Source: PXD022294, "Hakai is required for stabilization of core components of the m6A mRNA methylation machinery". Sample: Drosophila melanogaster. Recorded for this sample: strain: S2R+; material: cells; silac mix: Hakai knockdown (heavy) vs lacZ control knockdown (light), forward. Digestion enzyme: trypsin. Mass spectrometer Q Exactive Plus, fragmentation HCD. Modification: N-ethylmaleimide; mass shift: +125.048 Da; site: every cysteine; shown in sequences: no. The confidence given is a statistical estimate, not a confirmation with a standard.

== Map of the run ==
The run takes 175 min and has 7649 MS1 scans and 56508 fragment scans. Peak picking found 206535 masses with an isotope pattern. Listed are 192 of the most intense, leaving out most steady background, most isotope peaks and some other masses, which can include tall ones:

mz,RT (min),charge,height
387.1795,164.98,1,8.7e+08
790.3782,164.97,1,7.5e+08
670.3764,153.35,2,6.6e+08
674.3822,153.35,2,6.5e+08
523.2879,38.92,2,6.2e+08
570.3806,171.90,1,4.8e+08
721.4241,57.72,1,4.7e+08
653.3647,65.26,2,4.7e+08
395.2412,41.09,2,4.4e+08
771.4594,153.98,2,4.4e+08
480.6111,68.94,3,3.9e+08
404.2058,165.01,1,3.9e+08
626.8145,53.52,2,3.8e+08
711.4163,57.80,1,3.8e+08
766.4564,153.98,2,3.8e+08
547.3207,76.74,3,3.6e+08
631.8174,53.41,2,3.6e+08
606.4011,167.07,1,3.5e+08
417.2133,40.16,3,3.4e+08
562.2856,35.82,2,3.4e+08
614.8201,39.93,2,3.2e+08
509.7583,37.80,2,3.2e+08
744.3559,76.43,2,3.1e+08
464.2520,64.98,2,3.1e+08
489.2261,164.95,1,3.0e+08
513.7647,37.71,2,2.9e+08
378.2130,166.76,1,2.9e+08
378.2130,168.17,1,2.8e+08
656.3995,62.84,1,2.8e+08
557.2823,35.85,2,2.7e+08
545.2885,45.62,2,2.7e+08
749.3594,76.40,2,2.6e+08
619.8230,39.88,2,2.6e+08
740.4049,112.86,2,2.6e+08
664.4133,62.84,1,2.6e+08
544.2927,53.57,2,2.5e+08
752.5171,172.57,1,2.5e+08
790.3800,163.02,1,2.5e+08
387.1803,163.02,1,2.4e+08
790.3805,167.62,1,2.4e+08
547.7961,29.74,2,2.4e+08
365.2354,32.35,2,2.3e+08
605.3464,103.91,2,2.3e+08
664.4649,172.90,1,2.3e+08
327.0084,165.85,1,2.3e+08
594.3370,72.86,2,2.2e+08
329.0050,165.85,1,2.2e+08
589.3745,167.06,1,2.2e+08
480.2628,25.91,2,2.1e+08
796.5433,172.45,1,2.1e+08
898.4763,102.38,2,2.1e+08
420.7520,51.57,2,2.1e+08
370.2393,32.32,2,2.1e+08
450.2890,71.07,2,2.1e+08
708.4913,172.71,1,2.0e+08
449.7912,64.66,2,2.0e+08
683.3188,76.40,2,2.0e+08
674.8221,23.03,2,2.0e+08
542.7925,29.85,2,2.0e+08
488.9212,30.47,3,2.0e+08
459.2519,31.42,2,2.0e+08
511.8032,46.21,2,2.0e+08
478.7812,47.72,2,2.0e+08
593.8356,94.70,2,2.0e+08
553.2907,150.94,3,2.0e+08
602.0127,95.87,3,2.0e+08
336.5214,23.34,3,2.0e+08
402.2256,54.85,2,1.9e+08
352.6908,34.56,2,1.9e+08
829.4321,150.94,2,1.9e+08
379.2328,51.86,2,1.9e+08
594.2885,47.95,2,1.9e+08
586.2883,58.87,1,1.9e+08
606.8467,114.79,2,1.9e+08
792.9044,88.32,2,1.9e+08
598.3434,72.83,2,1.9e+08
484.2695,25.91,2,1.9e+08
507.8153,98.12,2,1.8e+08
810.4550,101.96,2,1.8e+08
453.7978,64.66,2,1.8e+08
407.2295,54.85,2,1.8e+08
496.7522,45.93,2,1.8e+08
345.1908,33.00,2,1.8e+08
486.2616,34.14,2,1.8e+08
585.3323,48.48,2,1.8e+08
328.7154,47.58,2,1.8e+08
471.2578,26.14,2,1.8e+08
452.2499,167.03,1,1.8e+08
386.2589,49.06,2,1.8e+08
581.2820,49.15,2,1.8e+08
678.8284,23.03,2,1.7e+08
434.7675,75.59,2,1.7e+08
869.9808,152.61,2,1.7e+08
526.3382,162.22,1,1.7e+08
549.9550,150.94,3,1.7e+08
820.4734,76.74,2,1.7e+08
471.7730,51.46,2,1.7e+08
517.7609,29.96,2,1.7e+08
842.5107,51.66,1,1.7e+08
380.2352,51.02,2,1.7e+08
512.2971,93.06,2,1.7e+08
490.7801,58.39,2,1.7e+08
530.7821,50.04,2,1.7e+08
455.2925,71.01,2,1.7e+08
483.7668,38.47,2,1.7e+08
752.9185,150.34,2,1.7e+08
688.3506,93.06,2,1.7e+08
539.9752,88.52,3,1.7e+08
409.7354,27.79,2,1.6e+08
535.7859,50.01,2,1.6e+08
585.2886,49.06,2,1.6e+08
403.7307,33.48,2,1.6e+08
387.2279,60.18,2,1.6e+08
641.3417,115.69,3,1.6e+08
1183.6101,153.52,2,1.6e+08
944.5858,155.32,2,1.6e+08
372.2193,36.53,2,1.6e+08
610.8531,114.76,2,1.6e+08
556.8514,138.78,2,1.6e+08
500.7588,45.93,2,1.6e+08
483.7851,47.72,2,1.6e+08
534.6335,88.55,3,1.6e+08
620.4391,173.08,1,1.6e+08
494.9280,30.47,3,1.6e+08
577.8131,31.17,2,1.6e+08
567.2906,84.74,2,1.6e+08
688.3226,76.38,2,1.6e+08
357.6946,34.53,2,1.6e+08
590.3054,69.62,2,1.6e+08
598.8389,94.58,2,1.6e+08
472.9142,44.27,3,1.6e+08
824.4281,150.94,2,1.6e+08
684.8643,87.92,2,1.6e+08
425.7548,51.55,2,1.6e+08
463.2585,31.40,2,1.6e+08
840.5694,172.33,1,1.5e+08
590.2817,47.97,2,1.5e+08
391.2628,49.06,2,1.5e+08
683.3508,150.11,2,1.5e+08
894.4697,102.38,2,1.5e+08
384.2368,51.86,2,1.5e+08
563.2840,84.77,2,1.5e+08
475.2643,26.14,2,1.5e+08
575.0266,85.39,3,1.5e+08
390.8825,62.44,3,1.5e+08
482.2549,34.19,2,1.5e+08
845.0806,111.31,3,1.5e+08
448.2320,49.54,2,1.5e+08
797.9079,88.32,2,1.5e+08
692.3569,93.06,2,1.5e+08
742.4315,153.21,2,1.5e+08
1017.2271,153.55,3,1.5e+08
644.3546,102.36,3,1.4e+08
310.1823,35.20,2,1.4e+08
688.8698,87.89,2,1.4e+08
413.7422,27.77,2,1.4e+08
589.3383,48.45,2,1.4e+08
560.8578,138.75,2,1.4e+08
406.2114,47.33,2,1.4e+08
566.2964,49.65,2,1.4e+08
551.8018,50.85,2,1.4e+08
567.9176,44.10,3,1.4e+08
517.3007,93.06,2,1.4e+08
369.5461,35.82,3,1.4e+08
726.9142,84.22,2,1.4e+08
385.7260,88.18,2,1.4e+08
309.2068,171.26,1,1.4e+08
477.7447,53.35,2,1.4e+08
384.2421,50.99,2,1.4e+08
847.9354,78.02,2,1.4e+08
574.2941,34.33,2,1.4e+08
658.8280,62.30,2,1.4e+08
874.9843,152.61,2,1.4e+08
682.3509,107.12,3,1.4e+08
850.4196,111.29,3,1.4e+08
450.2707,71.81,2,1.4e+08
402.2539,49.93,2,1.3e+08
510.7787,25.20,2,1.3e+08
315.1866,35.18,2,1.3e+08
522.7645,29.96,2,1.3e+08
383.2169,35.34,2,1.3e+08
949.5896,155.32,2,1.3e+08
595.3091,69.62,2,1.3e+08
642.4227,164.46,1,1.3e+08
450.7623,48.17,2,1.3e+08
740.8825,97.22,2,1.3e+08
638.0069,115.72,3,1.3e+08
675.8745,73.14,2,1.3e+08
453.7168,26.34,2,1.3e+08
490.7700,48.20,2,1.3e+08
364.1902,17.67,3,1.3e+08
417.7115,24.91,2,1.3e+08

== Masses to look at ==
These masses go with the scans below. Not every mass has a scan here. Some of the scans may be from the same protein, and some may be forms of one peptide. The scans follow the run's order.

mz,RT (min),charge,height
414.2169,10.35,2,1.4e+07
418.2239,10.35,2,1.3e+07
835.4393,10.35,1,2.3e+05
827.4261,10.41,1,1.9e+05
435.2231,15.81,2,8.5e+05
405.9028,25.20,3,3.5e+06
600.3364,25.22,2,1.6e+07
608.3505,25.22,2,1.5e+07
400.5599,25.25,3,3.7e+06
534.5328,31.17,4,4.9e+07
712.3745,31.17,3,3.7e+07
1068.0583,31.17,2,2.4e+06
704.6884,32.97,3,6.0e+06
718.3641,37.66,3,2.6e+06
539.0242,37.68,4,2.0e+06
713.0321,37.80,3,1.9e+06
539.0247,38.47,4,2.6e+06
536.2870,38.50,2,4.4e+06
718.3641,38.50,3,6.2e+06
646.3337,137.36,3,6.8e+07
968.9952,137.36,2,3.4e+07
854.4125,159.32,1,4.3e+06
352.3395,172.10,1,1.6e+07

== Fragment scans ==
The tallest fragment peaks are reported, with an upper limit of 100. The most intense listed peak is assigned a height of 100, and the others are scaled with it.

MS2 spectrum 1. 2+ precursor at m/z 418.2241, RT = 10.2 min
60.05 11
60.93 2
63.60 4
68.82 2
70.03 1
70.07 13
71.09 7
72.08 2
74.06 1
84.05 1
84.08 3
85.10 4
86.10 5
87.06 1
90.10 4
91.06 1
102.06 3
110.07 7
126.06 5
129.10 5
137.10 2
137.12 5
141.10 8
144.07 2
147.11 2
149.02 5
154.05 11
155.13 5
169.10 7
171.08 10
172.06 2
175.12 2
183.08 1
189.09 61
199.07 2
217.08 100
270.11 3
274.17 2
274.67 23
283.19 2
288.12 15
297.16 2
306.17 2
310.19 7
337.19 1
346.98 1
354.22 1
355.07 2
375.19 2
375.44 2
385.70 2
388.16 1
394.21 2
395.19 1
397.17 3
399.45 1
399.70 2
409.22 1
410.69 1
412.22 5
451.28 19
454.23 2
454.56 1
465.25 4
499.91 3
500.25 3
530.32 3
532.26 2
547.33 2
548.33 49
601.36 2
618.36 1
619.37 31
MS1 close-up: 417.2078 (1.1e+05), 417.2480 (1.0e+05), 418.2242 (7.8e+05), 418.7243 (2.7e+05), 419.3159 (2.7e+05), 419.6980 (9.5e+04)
Annotated peaks: 217.08 = b2, 189.09 = a2, 548.33 = y5, 619.37 = y6, 274.67 = y5²⁺, 451.28 = y4, 288.12 = b3, 70.07 = immonium P, 60.05 = a1, 141.10 = int(AP-CO), 169.10 = int(AP), 310.19 = y6²⁺, 137.12 = y1-H2O, 155.13 = y1, 270.11 = b3-H2O, 102.06 = immonium E, 394.21 = int(PPAQ), 283.19 = y2, 199.07 = b2-H2O, 297.16 = int(PAQ), 354.22 = y3, 409.22 = precursor-H2O²⁺, 337.19 = int(APPA), 395.19 = int(EAPP), 84.05 = immonium E-H2O
Plausible peptides:
1. SEAPPAQK(+8) (0.99)
Protein: Failed axon connections (fax, Q95RI5)

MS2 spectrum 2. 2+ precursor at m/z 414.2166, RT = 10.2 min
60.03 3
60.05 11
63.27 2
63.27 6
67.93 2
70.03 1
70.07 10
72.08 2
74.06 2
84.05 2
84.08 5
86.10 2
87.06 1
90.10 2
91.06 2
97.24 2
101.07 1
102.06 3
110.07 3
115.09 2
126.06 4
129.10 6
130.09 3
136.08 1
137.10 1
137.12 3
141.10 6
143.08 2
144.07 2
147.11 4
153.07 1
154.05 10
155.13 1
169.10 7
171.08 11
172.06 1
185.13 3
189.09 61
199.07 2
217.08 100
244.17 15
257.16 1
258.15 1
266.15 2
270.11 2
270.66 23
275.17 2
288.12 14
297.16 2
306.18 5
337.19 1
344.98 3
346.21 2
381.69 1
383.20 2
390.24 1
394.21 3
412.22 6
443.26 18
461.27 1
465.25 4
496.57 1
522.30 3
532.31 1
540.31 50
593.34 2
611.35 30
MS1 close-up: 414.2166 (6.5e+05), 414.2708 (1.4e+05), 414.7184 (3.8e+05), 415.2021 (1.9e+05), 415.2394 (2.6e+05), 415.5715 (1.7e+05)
Relative to scan 1, this peptide measures about 8.01 Da lighter. Shared peaks include scan 1's b2 and b3. Shifted by that mass: scan 1's y1 to 147.11, y2 to 275.17, y3 to 346.21, y4 to 443.26, y5 to 540.31.
Annotated peaks: 217.08 = b2, 189.09 = a2, 540.31 = y5, 611.35 = y6, 270.66 = y5²⁺, 443.26 = y4, 288.12 = b3, 60.05 = a1, 70.07 = immonium P, 169.10 = int(AP), 141.10 = int(AP-CO), 129.10 = y1-H2O, 84.08 = immonium K-NH3, 306.18 = y6²⁺, 147.11 = y1, 102.06 = immonium E, 130.09 = y1-NH3, 394.21 = int(PPAQ), 270.11 = b3-H2O, 346.21 = y3, 275.17 = y2, 297.16 = int(PAQ), 84.05 = immonium E-H2O, 199.07 = b2-H2O, 266.15 = int(APP), 337.19 = int(APPA), 257.16 = y2-H2O, 258.15 = y2-NH3, 101.07 = immonium Q
Plausible peptides:
1. SEAPPAQK (0.99)
Protein: Failed axon connections (fax, Q95RI5)

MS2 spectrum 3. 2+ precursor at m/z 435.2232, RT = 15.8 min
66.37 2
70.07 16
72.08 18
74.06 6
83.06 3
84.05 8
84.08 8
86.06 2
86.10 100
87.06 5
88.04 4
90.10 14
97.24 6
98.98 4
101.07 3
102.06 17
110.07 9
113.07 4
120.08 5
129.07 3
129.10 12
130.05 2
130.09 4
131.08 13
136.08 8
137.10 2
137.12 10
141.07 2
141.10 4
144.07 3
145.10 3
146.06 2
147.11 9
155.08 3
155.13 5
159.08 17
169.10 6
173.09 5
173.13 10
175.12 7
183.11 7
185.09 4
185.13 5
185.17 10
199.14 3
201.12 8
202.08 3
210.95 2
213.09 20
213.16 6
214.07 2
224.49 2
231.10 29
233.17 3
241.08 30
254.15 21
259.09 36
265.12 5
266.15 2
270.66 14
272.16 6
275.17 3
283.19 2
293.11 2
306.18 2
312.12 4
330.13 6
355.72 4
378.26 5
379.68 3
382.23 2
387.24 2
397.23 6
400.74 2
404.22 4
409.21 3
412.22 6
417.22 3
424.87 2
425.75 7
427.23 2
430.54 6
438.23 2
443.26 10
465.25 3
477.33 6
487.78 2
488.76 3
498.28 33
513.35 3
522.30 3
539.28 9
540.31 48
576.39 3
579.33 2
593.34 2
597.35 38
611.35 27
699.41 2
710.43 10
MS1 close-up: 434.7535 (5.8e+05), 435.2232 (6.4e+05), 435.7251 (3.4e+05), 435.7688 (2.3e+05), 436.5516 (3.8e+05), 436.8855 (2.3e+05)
Relative to scan 2, this peptide measures about 42.01 Da heavier. The peaks in common include scan 2's y1, y2, y4, y5, y5²⁺, y6 and y6²⁺. Shifted by that mass: scan 2's b2 to 259.09, b3 to 330.13.
Annotated peaks: 540.31 = y5, 259.09 = b2, 241.08 = b2-H2O, 231.10 = a2, 611.35 = y6, 102.06 = a1, 70.07 = immonium P, 270.66 = y5²⁺, 129.10 = y1-H2O, 443.26 = y4, 147.11 = y1, 84.05 = immonium E-H2O, 84.08 = immonium K-NH3, 330.13 = b3, 312.12 = b3-H2O, 130.09 = y1-NH3, 101.07 = immonium Q, 275.17 = y2, 266.15 = int(APP), 130.05 = b1, 306.18 = y6²⁺
Plausible peptides:
1. (ac)-SEAPPAQK (0.60)
Protein: Failed axon connections (fax, Q95RI5), if the peptide is right

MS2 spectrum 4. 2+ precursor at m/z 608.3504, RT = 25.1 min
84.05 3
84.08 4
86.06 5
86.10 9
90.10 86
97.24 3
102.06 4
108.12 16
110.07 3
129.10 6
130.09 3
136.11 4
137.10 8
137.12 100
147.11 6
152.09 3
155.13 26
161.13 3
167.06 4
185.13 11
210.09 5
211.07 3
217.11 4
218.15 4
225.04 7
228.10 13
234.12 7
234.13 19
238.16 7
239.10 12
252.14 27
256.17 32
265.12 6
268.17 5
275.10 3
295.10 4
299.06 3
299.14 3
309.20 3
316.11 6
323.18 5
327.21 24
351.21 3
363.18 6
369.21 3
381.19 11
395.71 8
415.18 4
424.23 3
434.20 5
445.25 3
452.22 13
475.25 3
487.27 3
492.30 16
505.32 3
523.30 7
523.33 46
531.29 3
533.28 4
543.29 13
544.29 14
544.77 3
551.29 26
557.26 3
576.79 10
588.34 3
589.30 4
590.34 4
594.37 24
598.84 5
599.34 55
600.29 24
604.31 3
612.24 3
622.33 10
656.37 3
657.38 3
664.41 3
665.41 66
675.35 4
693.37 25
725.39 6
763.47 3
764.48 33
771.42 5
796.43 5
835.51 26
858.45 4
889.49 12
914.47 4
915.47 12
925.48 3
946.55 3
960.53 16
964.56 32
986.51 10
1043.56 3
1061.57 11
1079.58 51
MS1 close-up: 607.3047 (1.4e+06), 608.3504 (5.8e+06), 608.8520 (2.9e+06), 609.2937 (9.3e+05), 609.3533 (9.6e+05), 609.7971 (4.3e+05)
Annotated peaks: 137.12 = y1-H2O, 665.41 = y7, 599.34 = precursor-H2O²⁺, 1079.58 = y11, 523.33 = y5, 764.48 = y8, 964.56 = y10, 256.17 = y2, 252.14 = b2, 835.51 = y9, 551.29 = b5, 155.13 = y1, 693.37 = b7, 594.37 = y6, 327.21 = y3, 234.13 = b2-H2O, 960.53 = b10, 452.22 = b4, 889.49 = b9, 381.19 = b3, 1061.57 = b11, 622.33 = b6, 395.71 = b8²⁺, 523.30 = a5, 238.16 = y2-H2O, 316.11 = int(DEA), 363.18 = b3-H2O, 268.17 = int(APV), 533.28 = b5-H2O, 415.18 = int(DEAV), 102.06 = immonium E, 675.35 = b7-H2O, 424.23 = a4, 531.29 = b11²⁺, 445.25 = b9²⁺, 84.05 = immonium E-H2O, 505.32 = y5-H2O, 1043.56 = b11-H2O, 369.21 = int(PVAT), 946.55 = y10-H2O, 309.20 = y3-H2O
Plausible peptides:
1. K(+8)DEAVAAPVATK(+8) (0.99)
Protein: Failed axon connections (fax, Q95RI5)

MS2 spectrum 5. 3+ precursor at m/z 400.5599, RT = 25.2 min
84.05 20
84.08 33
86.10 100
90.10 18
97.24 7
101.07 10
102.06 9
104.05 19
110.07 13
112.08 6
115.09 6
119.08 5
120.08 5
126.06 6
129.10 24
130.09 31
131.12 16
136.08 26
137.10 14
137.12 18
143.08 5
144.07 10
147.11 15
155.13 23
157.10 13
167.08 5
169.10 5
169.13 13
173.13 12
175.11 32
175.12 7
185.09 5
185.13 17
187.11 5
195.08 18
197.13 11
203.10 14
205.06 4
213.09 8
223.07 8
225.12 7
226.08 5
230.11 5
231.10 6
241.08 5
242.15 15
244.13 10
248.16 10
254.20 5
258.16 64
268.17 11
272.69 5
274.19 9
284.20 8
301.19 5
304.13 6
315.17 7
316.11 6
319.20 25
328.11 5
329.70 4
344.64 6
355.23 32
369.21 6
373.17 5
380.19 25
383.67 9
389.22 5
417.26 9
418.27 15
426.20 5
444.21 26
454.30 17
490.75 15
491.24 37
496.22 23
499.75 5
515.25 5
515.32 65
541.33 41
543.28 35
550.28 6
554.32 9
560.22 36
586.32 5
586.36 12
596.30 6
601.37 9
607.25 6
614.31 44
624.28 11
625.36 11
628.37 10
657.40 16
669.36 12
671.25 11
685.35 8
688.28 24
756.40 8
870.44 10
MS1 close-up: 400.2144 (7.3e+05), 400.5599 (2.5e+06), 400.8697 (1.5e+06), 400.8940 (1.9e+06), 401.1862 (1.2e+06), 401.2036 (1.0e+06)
Annotated peaks: 515.32 = y5, 258.16 = y5²⁺, 614.31 = b6, 543.28 = b5, 84.08 = immonium K-NH3, 130.09 = y1-NH3, 444.21 = b4, 319.20 = y3, 129.10 = y1-H2O, 84.05 = immonium E-H2O, 657.40 = y7, 418.27 = y4, 147.11 = y1, 242.15 = int(AVA), 586.36 = y6, 268.17 = int(APV), 244.13 = b2, 248.16 = y2, 102.06 = immonium E, 685.35 = b7, 596.30 = b6-H2O, 369.21 = int(PVAT), 316.11 = int(DEA), 373.17 = b3, 586.32 = a6, 301.19 = y3-H2O, 426.20 = b4-H2O
Plausible peptides:
1. KDEAVAAPVATK (0.99)
Protein: Failed axon connections (fax, Q95RI5)

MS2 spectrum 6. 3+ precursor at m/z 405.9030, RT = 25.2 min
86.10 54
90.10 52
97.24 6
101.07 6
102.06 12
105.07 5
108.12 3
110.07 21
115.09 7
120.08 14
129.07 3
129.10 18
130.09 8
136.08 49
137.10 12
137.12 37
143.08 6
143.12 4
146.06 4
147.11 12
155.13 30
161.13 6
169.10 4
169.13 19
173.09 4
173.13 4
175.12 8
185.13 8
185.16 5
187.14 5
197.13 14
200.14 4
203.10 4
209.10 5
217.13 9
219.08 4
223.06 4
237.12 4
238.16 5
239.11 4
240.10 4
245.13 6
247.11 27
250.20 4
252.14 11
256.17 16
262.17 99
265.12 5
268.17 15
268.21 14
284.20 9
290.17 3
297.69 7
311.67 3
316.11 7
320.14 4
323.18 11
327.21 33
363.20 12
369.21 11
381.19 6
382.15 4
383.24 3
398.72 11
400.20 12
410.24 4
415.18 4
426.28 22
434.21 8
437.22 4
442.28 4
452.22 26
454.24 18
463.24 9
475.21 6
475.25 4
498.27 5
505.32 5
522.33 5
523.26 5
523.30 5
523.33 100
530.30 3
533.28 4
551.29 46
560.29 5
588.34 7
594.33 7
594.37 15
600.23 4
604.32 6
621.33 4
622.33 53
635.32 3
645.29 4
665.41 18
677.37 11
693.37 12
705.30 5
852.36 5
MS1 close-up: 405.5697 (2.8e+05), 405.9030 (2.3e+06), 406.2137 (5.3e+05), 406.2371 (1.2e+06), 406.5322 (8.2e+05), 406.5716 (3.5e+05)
The same neutral mass as scan 4, at another charge and at about the same time. Shared peaks include that scan's b6, b7, y1, y2, y3, y5, y6 and y7.
Annotated peaks: 523.33 = y5, 262.17 = y5²⁺, 622.33 = b6, 551.29 = b5, 137.12 = y1-H2O, 327.21 = y3, 155.13 = y1, 452.22 = b4, 426.28 = y4, 169.13 = int(PV-CO), 665.41 = y7, 256.17 = y2, 268.17 = int(APV), 594.37 = y6, 197.13 = int(PV), 693.37 = b7, 102.06 = immonium E, 369.21 = int(PVAT), 252.14 = b2, 434.21 = b4-H2O, 316.11 = int(DEA), 115.09 = int(AA-CO), 594.33 = a6, 297.69 = y6²⁺, 143.08 = int(AA), 381.19 = b3, 604.32 = b6-H2O, 523.30 = a5, 505.32 = y5-H2O, 238.16 = y2-H2O, 415.18 = int(DEAV), 173.09 = int(AT), 169.10 = int(AP), 533.28 = b5-H2O, 311.67 = b6²⁺
Plausible peptides:
1. K(+8)DEAVAAPVATK(+8) (0.99)
Protein: Failed axon connections (fax, Q95RI5)

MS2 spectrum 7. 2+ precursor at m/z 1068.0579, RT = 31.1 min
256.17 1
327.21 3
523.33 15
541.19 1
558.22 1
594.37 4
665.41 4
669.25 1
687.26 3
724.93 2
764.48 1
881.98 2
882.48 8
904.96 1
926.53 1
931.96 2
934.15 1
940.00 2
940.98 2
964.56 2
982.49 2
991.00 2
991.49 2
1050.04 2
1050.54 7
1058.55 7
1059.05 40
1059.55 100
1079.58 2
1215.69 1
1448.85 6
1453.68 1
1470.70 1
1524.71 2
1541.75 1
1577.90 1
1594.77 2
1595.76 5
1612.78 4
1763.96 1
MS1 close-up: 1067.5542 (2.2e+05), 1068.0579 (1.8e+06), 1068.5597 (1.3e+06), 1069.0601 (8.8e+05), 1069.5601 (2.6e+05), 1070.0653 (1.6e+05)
Relative to scan 6, this peptide measures about 919.41 Da heavier. The peaks in common include scan 6's y2, y3, y5, y6 and y7. Shifted by that mass: that scan's b5 to 1470.70 (b13 here), b6 to 1541.75 (b14 here), b7 to 1612.78 (b15 here).
Annotated peaks: 1059.55 = precursor-NH3²⁺, 1059.05 = precursor-H2O²⁺, 523.33 = y5, 882.48 = y17²⁺, 1448.85 = y14, 1595.76 = b15-NH3, 594.37 = y6, 1612.78 = b15, 665.41 = y7, 327.21 = y3, 687.26 = b6, 991.49 = b19²⁺ iso1, 940.00 = y18²⁺, 724.93 = y14²⁺, 991.00 = b19²⁺, 1594.77 = b15-H2O, 982.49 = b19-NH3²⁺, 964.56 = y10, 931.96 = b18-NH3²⁺, 1079.58 = y11, 1524.71 = b14-NH3, 1470.70 = b13, 541.19 = b5-NH3, 256.17 = y2, 1541.75 = b14, 1215.69 = y12, 1453.68 = b13-NH3, 1577.90 = y15, 558.22 = b5, 764.48 = y8, 669.25 = b6-H2O, 904.96 = b17²⁺, 1763.96 = y17
Plausible peptides:
1. QQDGEEPK(+8)K(+8)DEAVAAPVATK(+8) (0.99)
Protein: Failed axon connections (fax, Q95RI5)

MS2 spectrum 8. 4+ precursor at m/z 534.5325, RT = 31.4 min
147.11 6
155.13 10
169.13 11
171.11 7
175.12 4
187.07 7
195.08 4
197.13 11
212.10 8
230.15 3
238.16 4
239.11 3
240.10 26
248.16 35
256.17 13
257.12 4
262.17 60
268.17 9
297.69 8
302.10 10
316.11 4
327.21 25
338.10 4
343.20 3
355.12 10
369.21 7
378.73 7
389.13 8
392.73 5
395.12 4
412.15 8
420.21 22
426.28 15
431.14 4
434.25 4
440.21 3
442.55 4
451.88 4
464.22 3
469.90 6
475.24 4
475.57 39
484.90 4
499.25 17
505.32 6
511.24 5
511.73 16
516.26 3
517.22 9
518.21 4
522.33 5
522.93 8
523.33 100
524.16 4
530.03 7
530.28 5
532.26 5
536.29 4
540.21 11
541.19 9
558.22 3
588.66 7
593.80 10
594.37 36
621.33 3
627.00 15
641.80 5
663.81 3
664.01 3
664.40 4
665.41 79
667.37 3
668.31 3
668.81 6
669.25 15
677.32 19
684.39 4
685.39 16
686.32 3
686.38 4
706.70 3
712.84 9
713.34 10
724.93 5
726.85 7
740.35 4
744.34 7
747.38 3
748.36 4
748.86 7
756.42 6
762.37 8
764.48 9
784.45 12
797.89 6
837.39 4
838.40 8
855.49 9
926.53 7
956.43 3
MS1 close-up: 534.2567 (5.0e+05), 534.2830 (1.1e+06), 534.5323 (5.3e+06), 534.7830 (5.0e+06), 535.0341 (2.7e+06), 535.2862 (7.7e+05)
Same neutral mass as scan 7, in a different charge state and at about the same time. The peaks in common include that scan's b5, y2, y3, y5, y6, y7, y8 and y14²⁺.
Annotated peaks: 523.33 = y5, 665.41 = y7, 262.17 = y5²⁺, 594.37 = y6, 240.10 = b2-NH3, 327.21 = y3, 677.32 = b12-H2O²⁺, 685.39 = int(PK(+8)K(+8)DEA), 627.00 = y18³⁺, 669.25 = b6-H2O, 426.28 = y4, 256.17 = y2, 169.13 = int(PV-CO), 197.13 = int(PV), 540.21 = b5-H2O, 155.13 = y1, 302.10 = int(DGE), 355.12 = b3-NH3, 268.17 = int(APV), 764.48 = y8, 541.19 = b5-NH3, 412.15 = b4-NH3, 762.37 = b14-H2O²⁺, 297.69 = y6²⁺, 726.85 = b13-H2O²⁺, 369.21 = int(PVAT), 588.66 = y17³⁺, 530.03 = precursor-H2O⁴⁺, 187.07 = int(GE), 171.11 = int(AV), 505.32 = y5-H2O, 797.89 = b15-H2O²⁺, 724.93 = y14²⁺, 641.80 = b11-H2O²⁺, 530.28 = precursor-NH3⁴⁺, 257.12 = b2, 316.11 = int(GEE), 238.16 = y2-H2O, 431.14 = int(DGEE), 686.32 = b12²⁺, 239.11 = b2-H2O, 558.22 = b5
Plausible peptides:
1. QQDGEEPK(+8)K(+8)DEAVAAPVATK(+8) (0.99)
Protein: Failed axon connections (fax, Q95RI5)

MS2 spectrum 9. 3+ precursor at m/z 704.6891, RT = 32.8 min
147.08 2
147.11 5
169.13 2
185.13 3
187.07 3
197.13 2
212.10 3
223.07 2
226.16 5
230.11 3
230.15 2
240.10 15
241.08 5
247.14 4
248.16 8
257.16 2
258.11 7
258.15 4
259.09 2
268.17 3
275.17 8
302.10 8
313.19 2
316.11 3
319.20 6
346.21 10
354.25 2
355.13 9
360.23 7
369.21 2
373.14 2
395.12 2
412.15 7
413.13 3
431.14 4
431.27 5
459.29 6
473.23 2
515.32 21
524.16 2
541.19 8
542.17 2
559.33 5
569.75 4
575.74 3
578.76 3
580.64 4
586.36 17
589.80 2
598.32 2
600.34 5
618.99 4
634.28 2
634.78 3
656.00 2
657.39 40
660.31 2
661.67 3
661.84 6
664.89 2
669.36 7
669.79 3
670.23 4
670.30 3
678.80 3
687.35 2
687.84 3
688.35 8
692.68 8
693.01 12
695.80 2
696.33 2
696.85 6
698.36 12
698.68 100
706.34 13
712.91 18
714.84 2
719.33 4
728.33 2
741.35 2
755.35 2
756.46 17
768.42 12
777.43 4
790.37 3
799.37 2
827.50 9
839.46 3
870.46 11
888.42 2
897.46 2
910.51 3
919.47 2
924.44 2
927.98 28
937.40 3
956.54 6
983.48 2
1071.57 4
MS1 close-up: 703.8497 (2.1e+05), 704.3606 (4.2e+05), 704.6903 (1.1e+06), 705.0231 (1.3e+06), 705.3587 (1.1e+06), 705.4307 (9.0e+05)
Relative to scan 5, this peptide measures about 912.39 Da heavier. Shared peaks include that scan's y1, y2, y3, y5, y6 and y7.
Annotated peaks: 698.68 = precursor-H2O³⁺, 657.39 = y7, 927.98 = y18²⁺, 515.32 = y5, 712.91 = y14²⁺, 586.36 = y6, 756.46 = y8, 240.10 = b2-H2O, 768.42 = y15-H2O²⁺, 870.46 = y17²⁺, 355.13 = b3-H2O, 827.50 = y9, 541.19 = b5-H2O, 248.16 = y2, 302.10 = int(DGE), 669.36 = int(PKKDEA), 258.11 = b2, 412.15 = b4-H2O, 319.20 = y3, 956.54 = y10, 147.11 = y1, 226.16 = int(PK), 241.08 = b2-NH3, 600.34 = y12²⁺, 618.99 = y18³⁺, 580.64 = y17³⁺, 777.43 = y15²⁺, 431.14 = int(DGEE), 1071.57 = y11, 719.33 = b13-H2O²⁺, 569.75 = b10-H2O²⁺, 670.23 = b6-H2O, 790.37 = b15-H2O²⁺, 678.80 = b12²⁺, 187.07 = int(GE), 670.30 = b12-H2O²⁺ iso1, 230.11 = a2, 669.79 = b12-H2O²⁺, 661.67 = y19³⁺, 316.11 = int(GEE), 268.17 = int(APV), 634.78 = b11-H2O²⁺ iso1, 578.76 = b10²⁺, 413.13 = b4-NH3, 259.09 = int(EE), 313.19 = int(AVAA), 924.44 = b18-NH3²⁺, 799.37 = b15²⁺, 598.32 = int(PKKDE), 919.47 = y18-NH3²⁺, 728.33 = b13²⁺, 230.15 = y2-H2O, 373.14 = b3, 634.28 = b11-H2O²⁺, 354.25 = int(PKK), 542.17 = b5-NH3, 197.13 = int(PV), 369.21 = int(PVAT), 888.42 = b17-H2O²⁺, 169.13 = int(PV-CO)
Plausible peptides:
1. Q(deam)QDGEEPKKDEAVAAPVATK (0.65)
2. QQ(deam)DGEEPKKDEAVAAPVATK (0.35)
Protein: Failed axon connections (fax, Q95RI5)

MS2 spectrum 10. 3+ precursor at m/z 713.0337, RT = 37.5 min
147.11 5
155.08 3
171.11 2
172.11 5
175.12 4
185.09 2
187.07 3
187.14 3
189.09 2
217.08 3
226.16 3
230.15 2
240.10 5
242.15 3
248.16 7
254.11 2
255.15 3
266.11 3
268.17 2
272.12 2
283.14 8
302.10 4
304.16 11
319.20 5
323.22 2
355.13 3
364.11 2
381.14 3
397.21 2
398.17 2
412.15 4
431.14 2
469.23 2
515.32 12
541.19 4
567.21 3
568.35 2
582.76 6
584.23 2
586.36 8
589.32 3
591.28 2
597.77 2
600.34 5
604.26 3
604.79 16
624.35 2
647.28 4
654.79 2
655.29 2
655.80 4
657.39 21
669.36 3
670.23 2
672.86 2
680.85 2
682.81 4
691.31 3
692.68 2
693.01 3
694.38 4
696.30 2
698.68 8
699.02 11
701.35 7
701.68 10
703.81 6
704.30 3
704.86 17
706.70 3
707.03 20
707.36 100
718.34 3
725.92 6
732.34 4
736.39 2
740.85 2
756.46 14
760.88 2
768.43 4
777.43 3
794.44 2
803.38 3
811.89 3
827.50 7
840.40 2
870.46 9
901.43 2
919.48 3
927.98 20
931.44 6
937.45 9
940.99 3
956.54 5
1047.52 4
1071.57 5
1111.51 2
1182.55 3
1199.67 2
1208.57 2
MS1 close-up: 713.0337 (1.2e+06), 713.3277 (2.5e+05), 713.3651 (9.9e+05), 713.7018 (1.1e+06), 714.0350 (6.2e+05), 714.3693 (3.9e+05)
Relative to scan 5, the neutral mass is about 937.42 Da heavier. Shared peaks include that scan's y1, y2, y3, y5, y6 and y7.
Annotated peaks: 707.36 = precursor-NH3³⁺, 657.39 = y7, 927.98 = y18²⁺, 707.03 = precursor-H2O³⁺, 756.46 = y8, 515.32 = y5, 870.46 = y17²⁺, 283.14 = b2, 586.36 = y6, 248.16 = y2, 827.50 = y9, 582.76 = b10-NH3²⁺, 600.34 = y12²⁺, 1071.57 = y11, 147.11 = y1, 956.54 = y10, 319.20 = y3, 732.34 = b13-NH3²⁺, 682.81 = b12-NH3²⁺, 647.28 = b11-NH3²⁺, 768.43 = y15-H2O²⁺, 655.80 = b11²⁺, 302.10 = int(DGE), 226.16 = int(PK), 811.89 = b15²⁺, 255.15 = a2, 155.08 = b1, 242.15 = int(AVA), 381.14 = b3-NH3, 567.21 = b5-NH3, 669.36 = int(PKKDEA), 187.07 = int(GE), 777.43 = y15²⁺, 266.11 = b2-NH3, 803.38 = b15-NH3²⁺, 691.31 = b12²⁺, 740.85 = b13²⁺, 591.28 = b10²⁺, 568.35 = y6-H2O, 1199.67 = y12, 398.17 = b3, 268.17 = int(APV), 230.15 = y2-H2O, 171.11 = int(AV), 901.43 = b17-NH3²⁺, 431.14 = int(DGEE), 584.23 = b5
Plausible peptides:
1. (+26)-QQDGEEPKKDEAVAAPVATK (0.85)
Protein: Failed axon connections (fax, Q95RI5)

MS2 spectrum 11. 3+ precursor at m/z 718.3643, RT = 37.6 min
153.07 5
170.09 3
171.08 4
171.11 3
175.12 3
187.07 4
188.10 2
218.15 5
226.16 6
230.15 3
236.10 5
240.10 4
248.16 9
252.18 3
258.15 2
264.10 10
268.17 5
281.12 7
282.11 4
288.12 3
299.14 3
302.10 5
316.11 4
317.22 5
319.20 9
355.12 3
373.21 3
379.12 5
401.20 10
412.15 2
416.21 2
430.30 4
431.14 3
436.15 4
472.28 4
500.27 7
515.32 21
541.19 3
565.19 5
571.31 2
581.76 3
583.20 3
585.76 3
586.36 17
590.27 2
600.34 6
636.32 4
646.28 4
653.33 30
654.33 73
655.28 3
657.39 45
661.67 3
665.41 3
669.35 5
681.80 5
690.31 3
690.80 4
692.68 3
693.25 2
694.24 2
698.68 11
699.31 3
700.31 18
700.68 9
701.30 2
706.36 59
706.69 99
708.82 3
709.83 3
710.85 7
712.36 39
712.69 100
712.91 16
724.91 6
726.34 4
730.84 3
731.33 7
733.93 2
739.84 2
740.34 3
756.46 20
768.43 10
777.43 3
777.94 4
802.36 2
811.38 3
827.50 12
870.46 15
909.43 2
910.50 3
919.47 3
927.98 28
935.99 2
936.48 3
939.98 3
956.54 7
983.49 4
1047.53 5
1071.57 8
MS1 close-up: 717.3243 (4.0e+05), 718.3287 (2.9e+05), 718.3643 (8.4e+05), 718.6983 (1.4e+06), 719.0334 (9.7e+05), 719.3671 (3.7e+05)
Relative to scan 10, this peptide measures about 15.99 Da heavier. Recurring here: scan 10's y8, y9, y10, y11, y12²⁺, y15²⁺, y17²⁺ and y18²⁺. Shifted by that mass, divided by the ion's charge: that scan's b1 to 171.08, b2 to 299.14, b12²⁺ to 699.31.
Annotated peaks: 712.69 = precursor-NH3³⁺, 657.39 = y7, 712.36 = precursor-H2O³⁺, 927.98 = y18²⁺, 515.32 = y5, 756.46 = y8, 586.36 = y6, 712.91 = y14²⁺, 870.46 = y17²⁺, 827.50 = y9, 768.43 = y15-H2O²⁺, 248.16 = y2, 319.20 = y3, 1071.57 = y11, 956.54 = y10, 281.12 = b2-H2O, 226.16 = int(PK), 600.34 = y12²⁺, 302.10 = int(DGE), 669.35 = int(PKKDEA), 268.17 = int(APV), 187.07 = int(GE), 690.80 = b12-NH3²⁺, 316.11 = int(GEE), 777.94 = y15²⁺ iso1, 983.49 = y19-NH3²⁺, 282.11 = b2-NH3, 171.08 = b1, 740.34 = b13-NH3²⁺, 777.43 = y15²⁺, 299.14 = b2, 699.31 = b12²⁺, 655.28 = b11-NH3²⁺, 811.38 = b15-NH3²⁺, 690.31 = b12-H2O²⁺, 431.14 = int(DGEE), 919.47 = y18-NH3²⁺, 171.11 = int(AV), 661.67 = y19³⁺, 583.20 = b5-NH3, 230.15 = y2-H2O, 909.43 = b17-NH3²⁺, 590.27 = b10-H2O²⁺, 739.84 = b13-H2O²⁺
Plausible peptides:
1. (ac)-QQDGEEPKKDEAVAAPVATK (0.85)
Protein: Failed axon connections (fax, Q95RI5)

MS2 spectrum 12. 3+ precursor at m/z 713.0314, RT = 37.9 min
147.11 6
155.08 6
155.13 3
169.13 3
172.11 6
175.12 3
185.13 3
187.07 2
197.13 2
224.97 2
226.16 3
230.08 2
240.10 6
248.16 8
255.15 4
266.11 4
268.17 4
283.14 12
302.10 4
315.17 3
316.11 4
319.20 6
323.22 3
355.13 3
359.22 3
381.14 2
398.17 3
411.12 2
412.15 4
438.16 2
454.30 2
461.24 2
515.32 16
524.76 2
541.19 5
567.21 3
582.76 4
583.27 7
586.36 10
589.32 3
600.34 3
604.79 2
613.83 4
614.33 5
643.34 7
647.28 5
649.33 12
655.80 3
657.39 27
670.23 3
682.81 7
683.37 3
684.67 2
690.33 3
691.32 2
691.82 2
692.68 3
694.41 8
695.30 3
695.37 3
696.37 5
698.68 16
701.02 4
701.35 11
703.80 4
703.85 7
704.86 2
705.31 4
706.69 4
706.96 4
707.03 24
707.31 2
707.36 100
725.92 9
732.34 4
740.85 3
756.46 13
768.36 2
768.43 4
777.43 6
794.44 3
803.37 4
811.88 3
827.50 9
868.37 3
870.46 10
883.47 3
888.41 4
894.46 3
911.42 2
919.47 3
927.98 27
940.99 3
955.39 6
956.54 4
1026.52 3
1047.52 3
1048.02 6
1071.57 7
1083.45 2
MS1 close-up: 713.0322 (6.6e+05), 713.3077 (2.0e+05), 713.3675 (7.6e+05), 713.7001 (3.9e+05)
The same precursor as scan 10 and at about the same time. Shared peaks include scan 10's y8, y9, y10, y11, y12²⁺, y15²⁺, y17²⁺ and y18²⁺.
Annotated peaks: 707.36 = precursor-NH3³⁺, 657.39 = y7, 927.98 = y18²⁺, 707.03 = precursor-H2O³⁺, 515.32 = y5, 756.46 = y8, 283.14 = b2, 586.36 = y6, 870.46 = y17²⁺, 827.50 = y9, 248.16 = y2, 682.81 = b12-NH3²⁺, 1071.57 = y11, 147.11 = y1, 319.20 = y3, 777.43 = y15²⁺, 155.08 = b1, 647.28 = b11-NH3²⁺, 732.34 = b13-NH3²⁺, 768.43 = y15-H2O²⁺, 268.17 = int(APV), 316.11 = int(GEE), 803.37 = b15-NH3²⁺, 302.10 = int(DGE), 582.76 = b10-NH3²⁺, 956.54 = y10, 255.15 = a2, 266.11 = b2-NH3, 740.85 = b13²⁺, 600.34 = y12²⁺, 226.16 = int(PK), 811.88 = b15²⁺, 655.80 = b11²⁺, 567.21 = b5-NH3, 398.17 = b3, 169.13 = int(PV-CO), 691.82 = b12²⁺ iso1, 524.76 = b9-H2O²⁺, 187.07 = int(GE), 438.16 = b4-NH3, 197.13 = int(PV), 381.14 = b3-NH3, 691.32 = b12²⁺
Plausible peptides:
1. (+26)-QQDGEEPKKDEAVAAPVATK (0.85)
Protein: Failed axon connections (fax, Q95RI5)

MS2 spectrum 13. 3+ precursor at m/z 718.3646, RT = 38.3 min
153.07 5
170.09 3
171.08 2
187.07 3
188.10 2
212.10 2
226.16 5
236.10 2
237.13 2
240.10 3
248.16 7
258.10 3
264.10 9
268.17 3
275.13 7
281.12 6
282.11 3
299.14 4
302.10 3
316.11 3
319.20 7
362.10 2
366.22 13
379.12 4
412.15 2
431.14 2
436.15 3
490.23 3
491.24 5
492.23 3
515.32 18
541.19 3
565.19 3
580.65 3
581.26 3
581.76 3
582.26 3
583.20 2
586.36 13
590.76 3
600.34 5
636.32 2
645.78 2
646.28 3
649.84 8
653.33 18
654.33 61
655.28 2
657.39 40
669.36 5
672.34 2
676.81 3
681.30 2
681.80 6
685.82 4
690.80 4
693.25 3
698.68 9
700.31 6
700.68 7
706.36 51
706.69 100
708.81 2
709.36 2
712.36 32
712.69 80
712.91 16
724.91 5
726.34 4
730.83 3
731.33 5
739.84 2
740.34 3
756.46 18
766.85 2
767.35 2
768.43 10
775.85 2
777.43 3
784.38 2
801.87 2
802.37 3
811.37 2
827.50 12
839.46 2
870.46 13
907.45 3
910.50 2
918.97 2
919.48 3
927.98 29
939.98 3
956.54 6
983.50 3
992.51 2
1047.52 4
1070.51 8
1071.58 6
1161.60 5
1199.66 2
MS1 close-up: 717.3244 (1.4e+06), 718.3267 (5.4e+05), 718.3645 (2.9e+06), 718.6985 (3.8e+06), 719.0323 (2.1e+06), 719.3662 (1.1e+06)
Same precursor as scan 11. The peaks in common include that scan's y8, y9, y10, y12²⁺, y14²⁺, y15²⁺, y17²⁺ and y18²⁺.
Annotated peaks: 712.69 = precursor-NH3³⁺, 657.39 = y7, 712.36 = precursor-H2O³⁺, 927.98 = y18²⁺, 756.46 = y8, 515.32 = y5, 712.91 = y14²⁺, 870.46 = y17²⁺, 586.36 = y6, 827.50 = y9, 768.43 = y15-H2O²⁺, 319.20 = y3, 248.16 = y2, 281.12 = b2-H2O, 956.54 = y10, 600.34 = y12²⁺, 669.36 = int(PKKDEA), 226.16 = int(PK), 690.80 = b12-NH3²⁺, 299.14 = b2, 302.10 = int(DGE), 268.17 = int(APV), 282.11 = b2-NH3, 187.07 = int(GE), 740.34 = b13-NH3²⁺, 777.43 = y15²⁺, 983.50 = y19-NH3²⁺, 316.11 = int(GEE), 919.48 = y18-H2O²⁺ iso1, 580.65 = y17³⁺, 590.76 = b10-NH3²⁺, 171.08 = b1, 1199.66 = y12, 811.37 = b15-NH3²⁺, 431.14 = int(DGEE), 655.28 = b11-NH3²⁺, 775.85 = b14-NH3²⁺, 918.97 = y18-H2O²⁺, 583.20 = b5-NH3, 739.84 = b13-H2O²⁺
Plausible peptides:
1. (ac)-QQDGEEPKKDEAVAAPVATK (0.85)
Protein: Failed axon connections (fax, Q95RI5)

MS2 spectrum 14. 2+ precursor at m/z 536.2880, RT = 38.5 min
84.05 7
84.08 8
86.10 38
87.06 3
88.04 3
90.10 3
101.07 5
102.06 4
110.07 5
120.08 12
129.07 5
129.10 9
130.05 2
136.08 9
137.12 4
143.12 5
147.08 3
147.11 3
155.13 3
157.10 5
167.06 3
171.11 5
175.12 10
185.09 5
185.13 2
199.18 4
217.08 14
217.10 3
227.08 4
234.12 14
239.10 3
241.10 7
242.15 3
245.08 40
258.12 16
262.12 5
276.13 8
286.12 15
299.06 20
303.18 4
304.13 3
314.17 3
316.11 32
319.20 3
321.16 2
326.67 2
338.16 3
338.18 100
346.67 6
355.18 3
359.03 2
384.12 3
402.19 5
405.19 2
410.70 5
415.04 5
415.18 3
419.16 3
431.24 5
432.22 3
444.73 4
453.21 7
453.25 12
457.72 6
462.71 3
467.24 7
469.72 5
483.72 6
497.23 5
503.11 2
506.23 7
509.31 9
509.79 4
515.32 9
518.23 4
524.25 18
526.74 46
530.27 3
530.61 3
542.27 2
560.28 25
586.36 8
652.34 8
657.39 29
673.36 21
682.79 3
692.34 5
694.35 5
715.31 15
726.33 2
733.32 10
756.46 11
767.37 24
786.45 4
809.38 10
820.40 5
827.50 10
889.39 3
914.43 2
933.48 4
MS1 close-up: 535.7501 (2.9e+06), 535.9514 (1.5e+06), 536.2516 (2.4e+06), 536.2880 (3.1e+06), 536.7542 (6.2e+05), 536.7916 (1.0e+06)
Compared with scan 5, the neutral mass is about 128.10 Da lighter. Shared peaks include that scan's y1, y3, y5, y6 and y7. Moved by the same mass: scan 5's b3 to 245.08 (b2 here), b4 to 316.11 (b3 here), b5 to 415.18 (b4 here).
Annotated peaks: 245.08 = b2, 316.11 = b3, 657.39 = y7, 217.08 = a2, 756.46 = y8, 827.50 = y9, 515.32 = y5, 129.10 = y1-H2O, 84.08 = immonium K-NH3, 586.36 = y6, 84.05 = immonium E-H2O, 102.06 = immonium E, 88.04 = a1, 415.18 = b4, 147.11 = y1, 319.20 = y3
Plausible peptides:
1. DEAVAAPVATK (0.99)
Protein: Failed axon connections (fax, Q95RI5)

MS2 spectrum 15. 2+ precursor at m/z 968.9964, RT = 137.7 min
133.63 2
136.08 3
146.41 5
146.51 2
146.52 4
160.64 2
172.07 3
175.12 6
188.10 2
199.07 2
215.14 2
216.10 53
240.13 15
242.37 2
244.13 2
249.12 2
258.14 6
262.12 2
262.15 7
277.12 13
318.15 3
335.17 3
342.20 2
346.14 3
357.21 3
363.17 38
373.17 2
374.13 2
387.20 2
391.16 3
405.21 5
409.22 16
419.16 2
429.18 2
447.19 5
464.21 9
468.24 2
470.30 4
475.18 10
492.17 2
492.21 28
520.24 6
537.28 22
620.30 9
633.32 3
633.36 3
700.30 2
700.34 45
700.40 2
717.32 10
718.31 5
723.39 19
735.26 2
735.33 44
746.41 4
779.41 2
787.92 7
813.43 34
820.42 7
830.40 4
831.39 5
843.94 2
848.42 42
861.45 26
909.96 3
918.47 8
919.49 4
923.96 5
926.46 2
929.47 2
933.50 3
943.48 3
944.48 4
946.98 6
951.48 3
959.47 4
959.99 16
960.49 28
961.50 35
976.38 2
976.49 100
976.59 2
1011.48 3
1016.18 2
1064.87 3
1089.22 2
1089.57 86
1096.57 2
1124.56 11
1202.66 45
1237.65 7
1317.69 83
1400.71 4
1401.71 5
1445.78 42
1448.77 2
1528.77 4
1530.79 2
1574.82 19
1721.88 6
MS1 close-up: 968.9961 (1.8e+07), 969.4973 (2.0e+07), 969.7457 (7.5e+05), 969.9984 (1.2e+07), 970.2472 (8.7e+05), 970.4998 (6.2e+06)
Annotated peaks: 976.49 = y7, 1089.57 = y8, 1317.69 = y10, 216.10 = b2, 1202.66 = y9, 700.34 = y5, 735.33 = b6, 848.42 = b7, 1445.78 = y11, 363.17 = b3, 961.50 = b8, 813.43 = y6, 492.21 = b4, 960.49 = precursor-NH3²⁺, 861.45 = y13²⁺, 537.28 = y4, 1574.82 = y12, 723.39 = y11²⁺, 409.22 = y3, 959.99 = precursor-H2O²⁺, 240.13 = int(EK-H2O), 277.12 = int(FE), 1124.56 = b9, 475.18 = b4-NH3, 717.32 = b6-H2O, 620.30 = b5, 464.21 = a4, 918.47 = y14²⁺, 1237.65 = b10, 787.92 = y12²⁺, 820.42 = a7, 262.15 = y2, 1721.88 = y13, 258.14 = int(EK), 520.24 = int(FEKD), 175.12 = y1, 831.39 = b7-NH3, 718.31 = b6-NH3, 1401.71 = b11 iso1, 405.21 = int(FEK), 1528.77 = b12, 830.40 = b7-H2O, 470.30 = int(KDII), 944.48 = b8-NH3, 959.47 = y7-NH3, 1400.71 = b11, 136.08 = immonium Y, 943.48 = b8-H2O, 391.16 = int(NFE), 909.96 = y14-NH3²⁺, 357.21 = int(KDI), 346.14 = b3-NH3, 933.50 = a8, 335.17 = a3, 188.10 = a2, 387.20 = int(FEK-H2O), 342.20 = int(DII), 262.12 = int(NF), 373.17 = int(EKD), 249.12 = int(FE-CO), 779.41 = y12-NH3²⁺, 244.13 = int(KD), 199.07 = b2-NH3, 1096.57 = a9
Plausible peptides:
1. TNFEKDIIYLYQFSR (0.99)
Protein: Failed axon connections (fax, Q95RI5)

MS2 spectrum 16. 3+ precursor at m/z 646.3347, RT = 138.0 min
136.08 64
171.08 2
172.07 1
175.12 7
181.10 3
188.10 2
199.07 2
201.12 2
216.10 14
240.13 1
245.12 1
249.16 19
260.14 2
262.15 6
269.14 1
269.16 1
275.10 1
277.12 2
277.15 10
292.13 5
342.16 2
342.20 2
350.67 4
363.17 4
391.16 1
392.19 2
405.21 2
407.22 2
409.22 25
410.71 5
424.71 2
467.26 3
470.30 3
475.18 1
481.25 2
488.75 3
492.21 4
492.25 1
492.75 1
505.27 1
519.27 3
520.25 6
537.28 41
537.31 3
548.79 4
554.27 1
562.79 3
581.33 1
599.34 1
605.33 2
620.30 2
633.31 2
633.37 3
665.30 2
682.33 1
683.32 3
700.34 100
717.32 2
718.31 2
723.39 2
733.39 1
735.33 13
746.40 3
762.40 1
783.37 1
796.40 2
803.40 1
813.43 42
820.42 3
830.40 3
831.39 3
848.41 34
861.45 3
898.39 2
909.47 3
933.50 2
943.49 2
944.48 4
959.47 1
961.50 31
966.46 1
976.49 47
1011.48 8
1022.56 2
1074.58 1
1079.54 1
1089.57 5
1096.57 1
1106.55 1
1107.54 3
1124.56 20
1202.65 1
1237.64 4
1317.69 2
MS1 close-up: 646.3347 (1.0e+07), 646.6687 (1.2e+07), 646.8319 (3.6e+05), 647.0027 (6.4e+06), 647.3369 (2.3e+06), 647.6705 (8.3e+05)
Same neutral mass as scan 15, in a different charge state and at about the same time. Recurring here: that scan's y5, y6, y7, y8, y9, y10, y11²⁺ and y13²⁺.
Annotated peaks: 700.34 = y5, 136.08 = immonium Y, 976.49 = y7, 813.43 = y6, 537.28 = y4, 848.41 = b7, 961.50 = b8, 409.22 = y3, 1124.56 = b9, 249.16 = int(IY-CO), 216.10 = b2, 735.33 = b6, 277.15 = int(IY), 175.12 = y1, 262.15 = y2, 520.25 = y4-NH3, 292.13 = int(YQ), 1089.57 = y8, 350.67 = y5²⁺, 1237.64 = b10, 944.48 = b8-NH3, 492.21 = b4, 363.17 = b3, 470.30 = int(KDII), 519.27 = y4-H2O, 562.79 = b9²⁺, 820.42 = a7, 831.39 = b7-NH3, 861.45 = y13²⁺, 683.32 = y5-NH3, 909.47 = y14-H2O²⁺, 1107.54 = b9-NH3, 488.75 = y7²⁺, 830.40 = b7-H2O, 933.50 = a8, 718.31 = b6-NH3, 424.71 = b7²⁺, 620.30 = b5, 717.32 = b6-H2O, 199.07 = b2-NH3, 723.39 = y11²⁺, 405.21 = int(FEK), 260.14 = y4-H2O²⁺, 796.40 = y6-NH3, 407.22 = y6²⁺, 188.10 = a2, 342.16 = y5-NH3²⁺, 1317.69 = y10, 392.19 = y3-NH3, 342.20 = int(DII), 277.12 = int(FE), 943.49 = b8-H2O, 481.25 = b8²⁺, 1202.65 = y9, 1106.55 = b9-H2O, 245.12 = y2-NH3, 1096.57 = a9, 959.47 = y7-NH3, 391.16 = int(NFE), 554.27 = b9-NH3²⁺, 475.18 = b4-NH3, 269.14 = y4²⁺, 505.27 = int(DIIY), 682.33 = y5-H2O
Plausible peptides:
1. TNFEKDIIYLYQFSR (0.99)
Protein: Failed axon connections (fax, Q95RI5)

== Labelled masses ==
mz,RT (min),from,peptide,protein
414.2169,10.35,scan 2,SEAPPAQK,fax
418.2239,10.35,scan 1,SEAPPAQK(+8),fax
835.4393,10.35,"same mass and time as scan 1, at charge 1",SEAPPAQK(+8),fax
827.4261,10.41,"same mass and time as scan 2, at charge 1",SEAPPAQK,fax
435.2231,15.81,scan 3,(ac)-SEAPPAQK (uncertain),"fax, if the peptide is right"
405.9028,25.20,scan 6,K(+8)DEAVAAPVATK(+8),fax
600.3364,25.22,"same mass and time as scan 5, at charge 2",KDEAVAAPVATK,fax
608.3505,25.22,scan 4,K(+8)DEAVAAPVATK(+8),fax
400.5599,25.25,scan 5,KDEAVAAPVATK,fax
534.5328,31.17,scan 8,QQDGEEPK(+8)K(+8)DEAVAAPVATK(+8),fax
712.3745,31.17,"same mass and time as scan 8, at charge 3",QQDGEEPK(+8)K(+8)DEAVAAPVATK(+8),fax
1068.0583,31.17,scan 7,QQDGEEPK(+8)K(+8)DEAVAAPVATK(+8),fax
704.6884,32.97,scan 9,Q(deam)QDGEEPKKDEAVAAPVATK (site uncertain),fax
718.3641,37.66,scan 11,(ac)-QQDGEEPKKDEAVAAPVATK,fax
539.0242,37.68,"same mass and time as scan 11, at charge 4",(ac)-QQDGEEPKKDEAVAAPVATK,fax
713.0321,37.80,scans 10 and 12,(+26)-QQDGEEPKKDEAVAAPVATK,fax
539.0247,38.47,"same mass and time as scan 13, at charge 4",(ac)-QQDGEEPKKDEAVAAPVATK,fax
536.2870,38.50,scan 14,DEAVAAPVATK,fax
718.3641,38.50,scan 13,(ac)-QQDGEEPKKDEAVAAPVATK,fax
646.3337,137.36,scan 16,TNFEKDIIYLYQFSR,fax
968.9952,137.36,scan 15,TNFEKDIIYLYQFSR,fax
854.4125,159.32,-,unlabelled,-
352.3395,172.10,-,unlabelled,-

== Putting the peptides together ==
- Scans 1, 2, 4, 5, 6, 7, 8, 9, 10, 11, 12, 13, 14, 15 and 16: 5 peptides of Failed axon connections (fax, Q95RI5). These scans cover residues 66-93 and 99-113 of its 418 residues. Scan 3 may belong here too.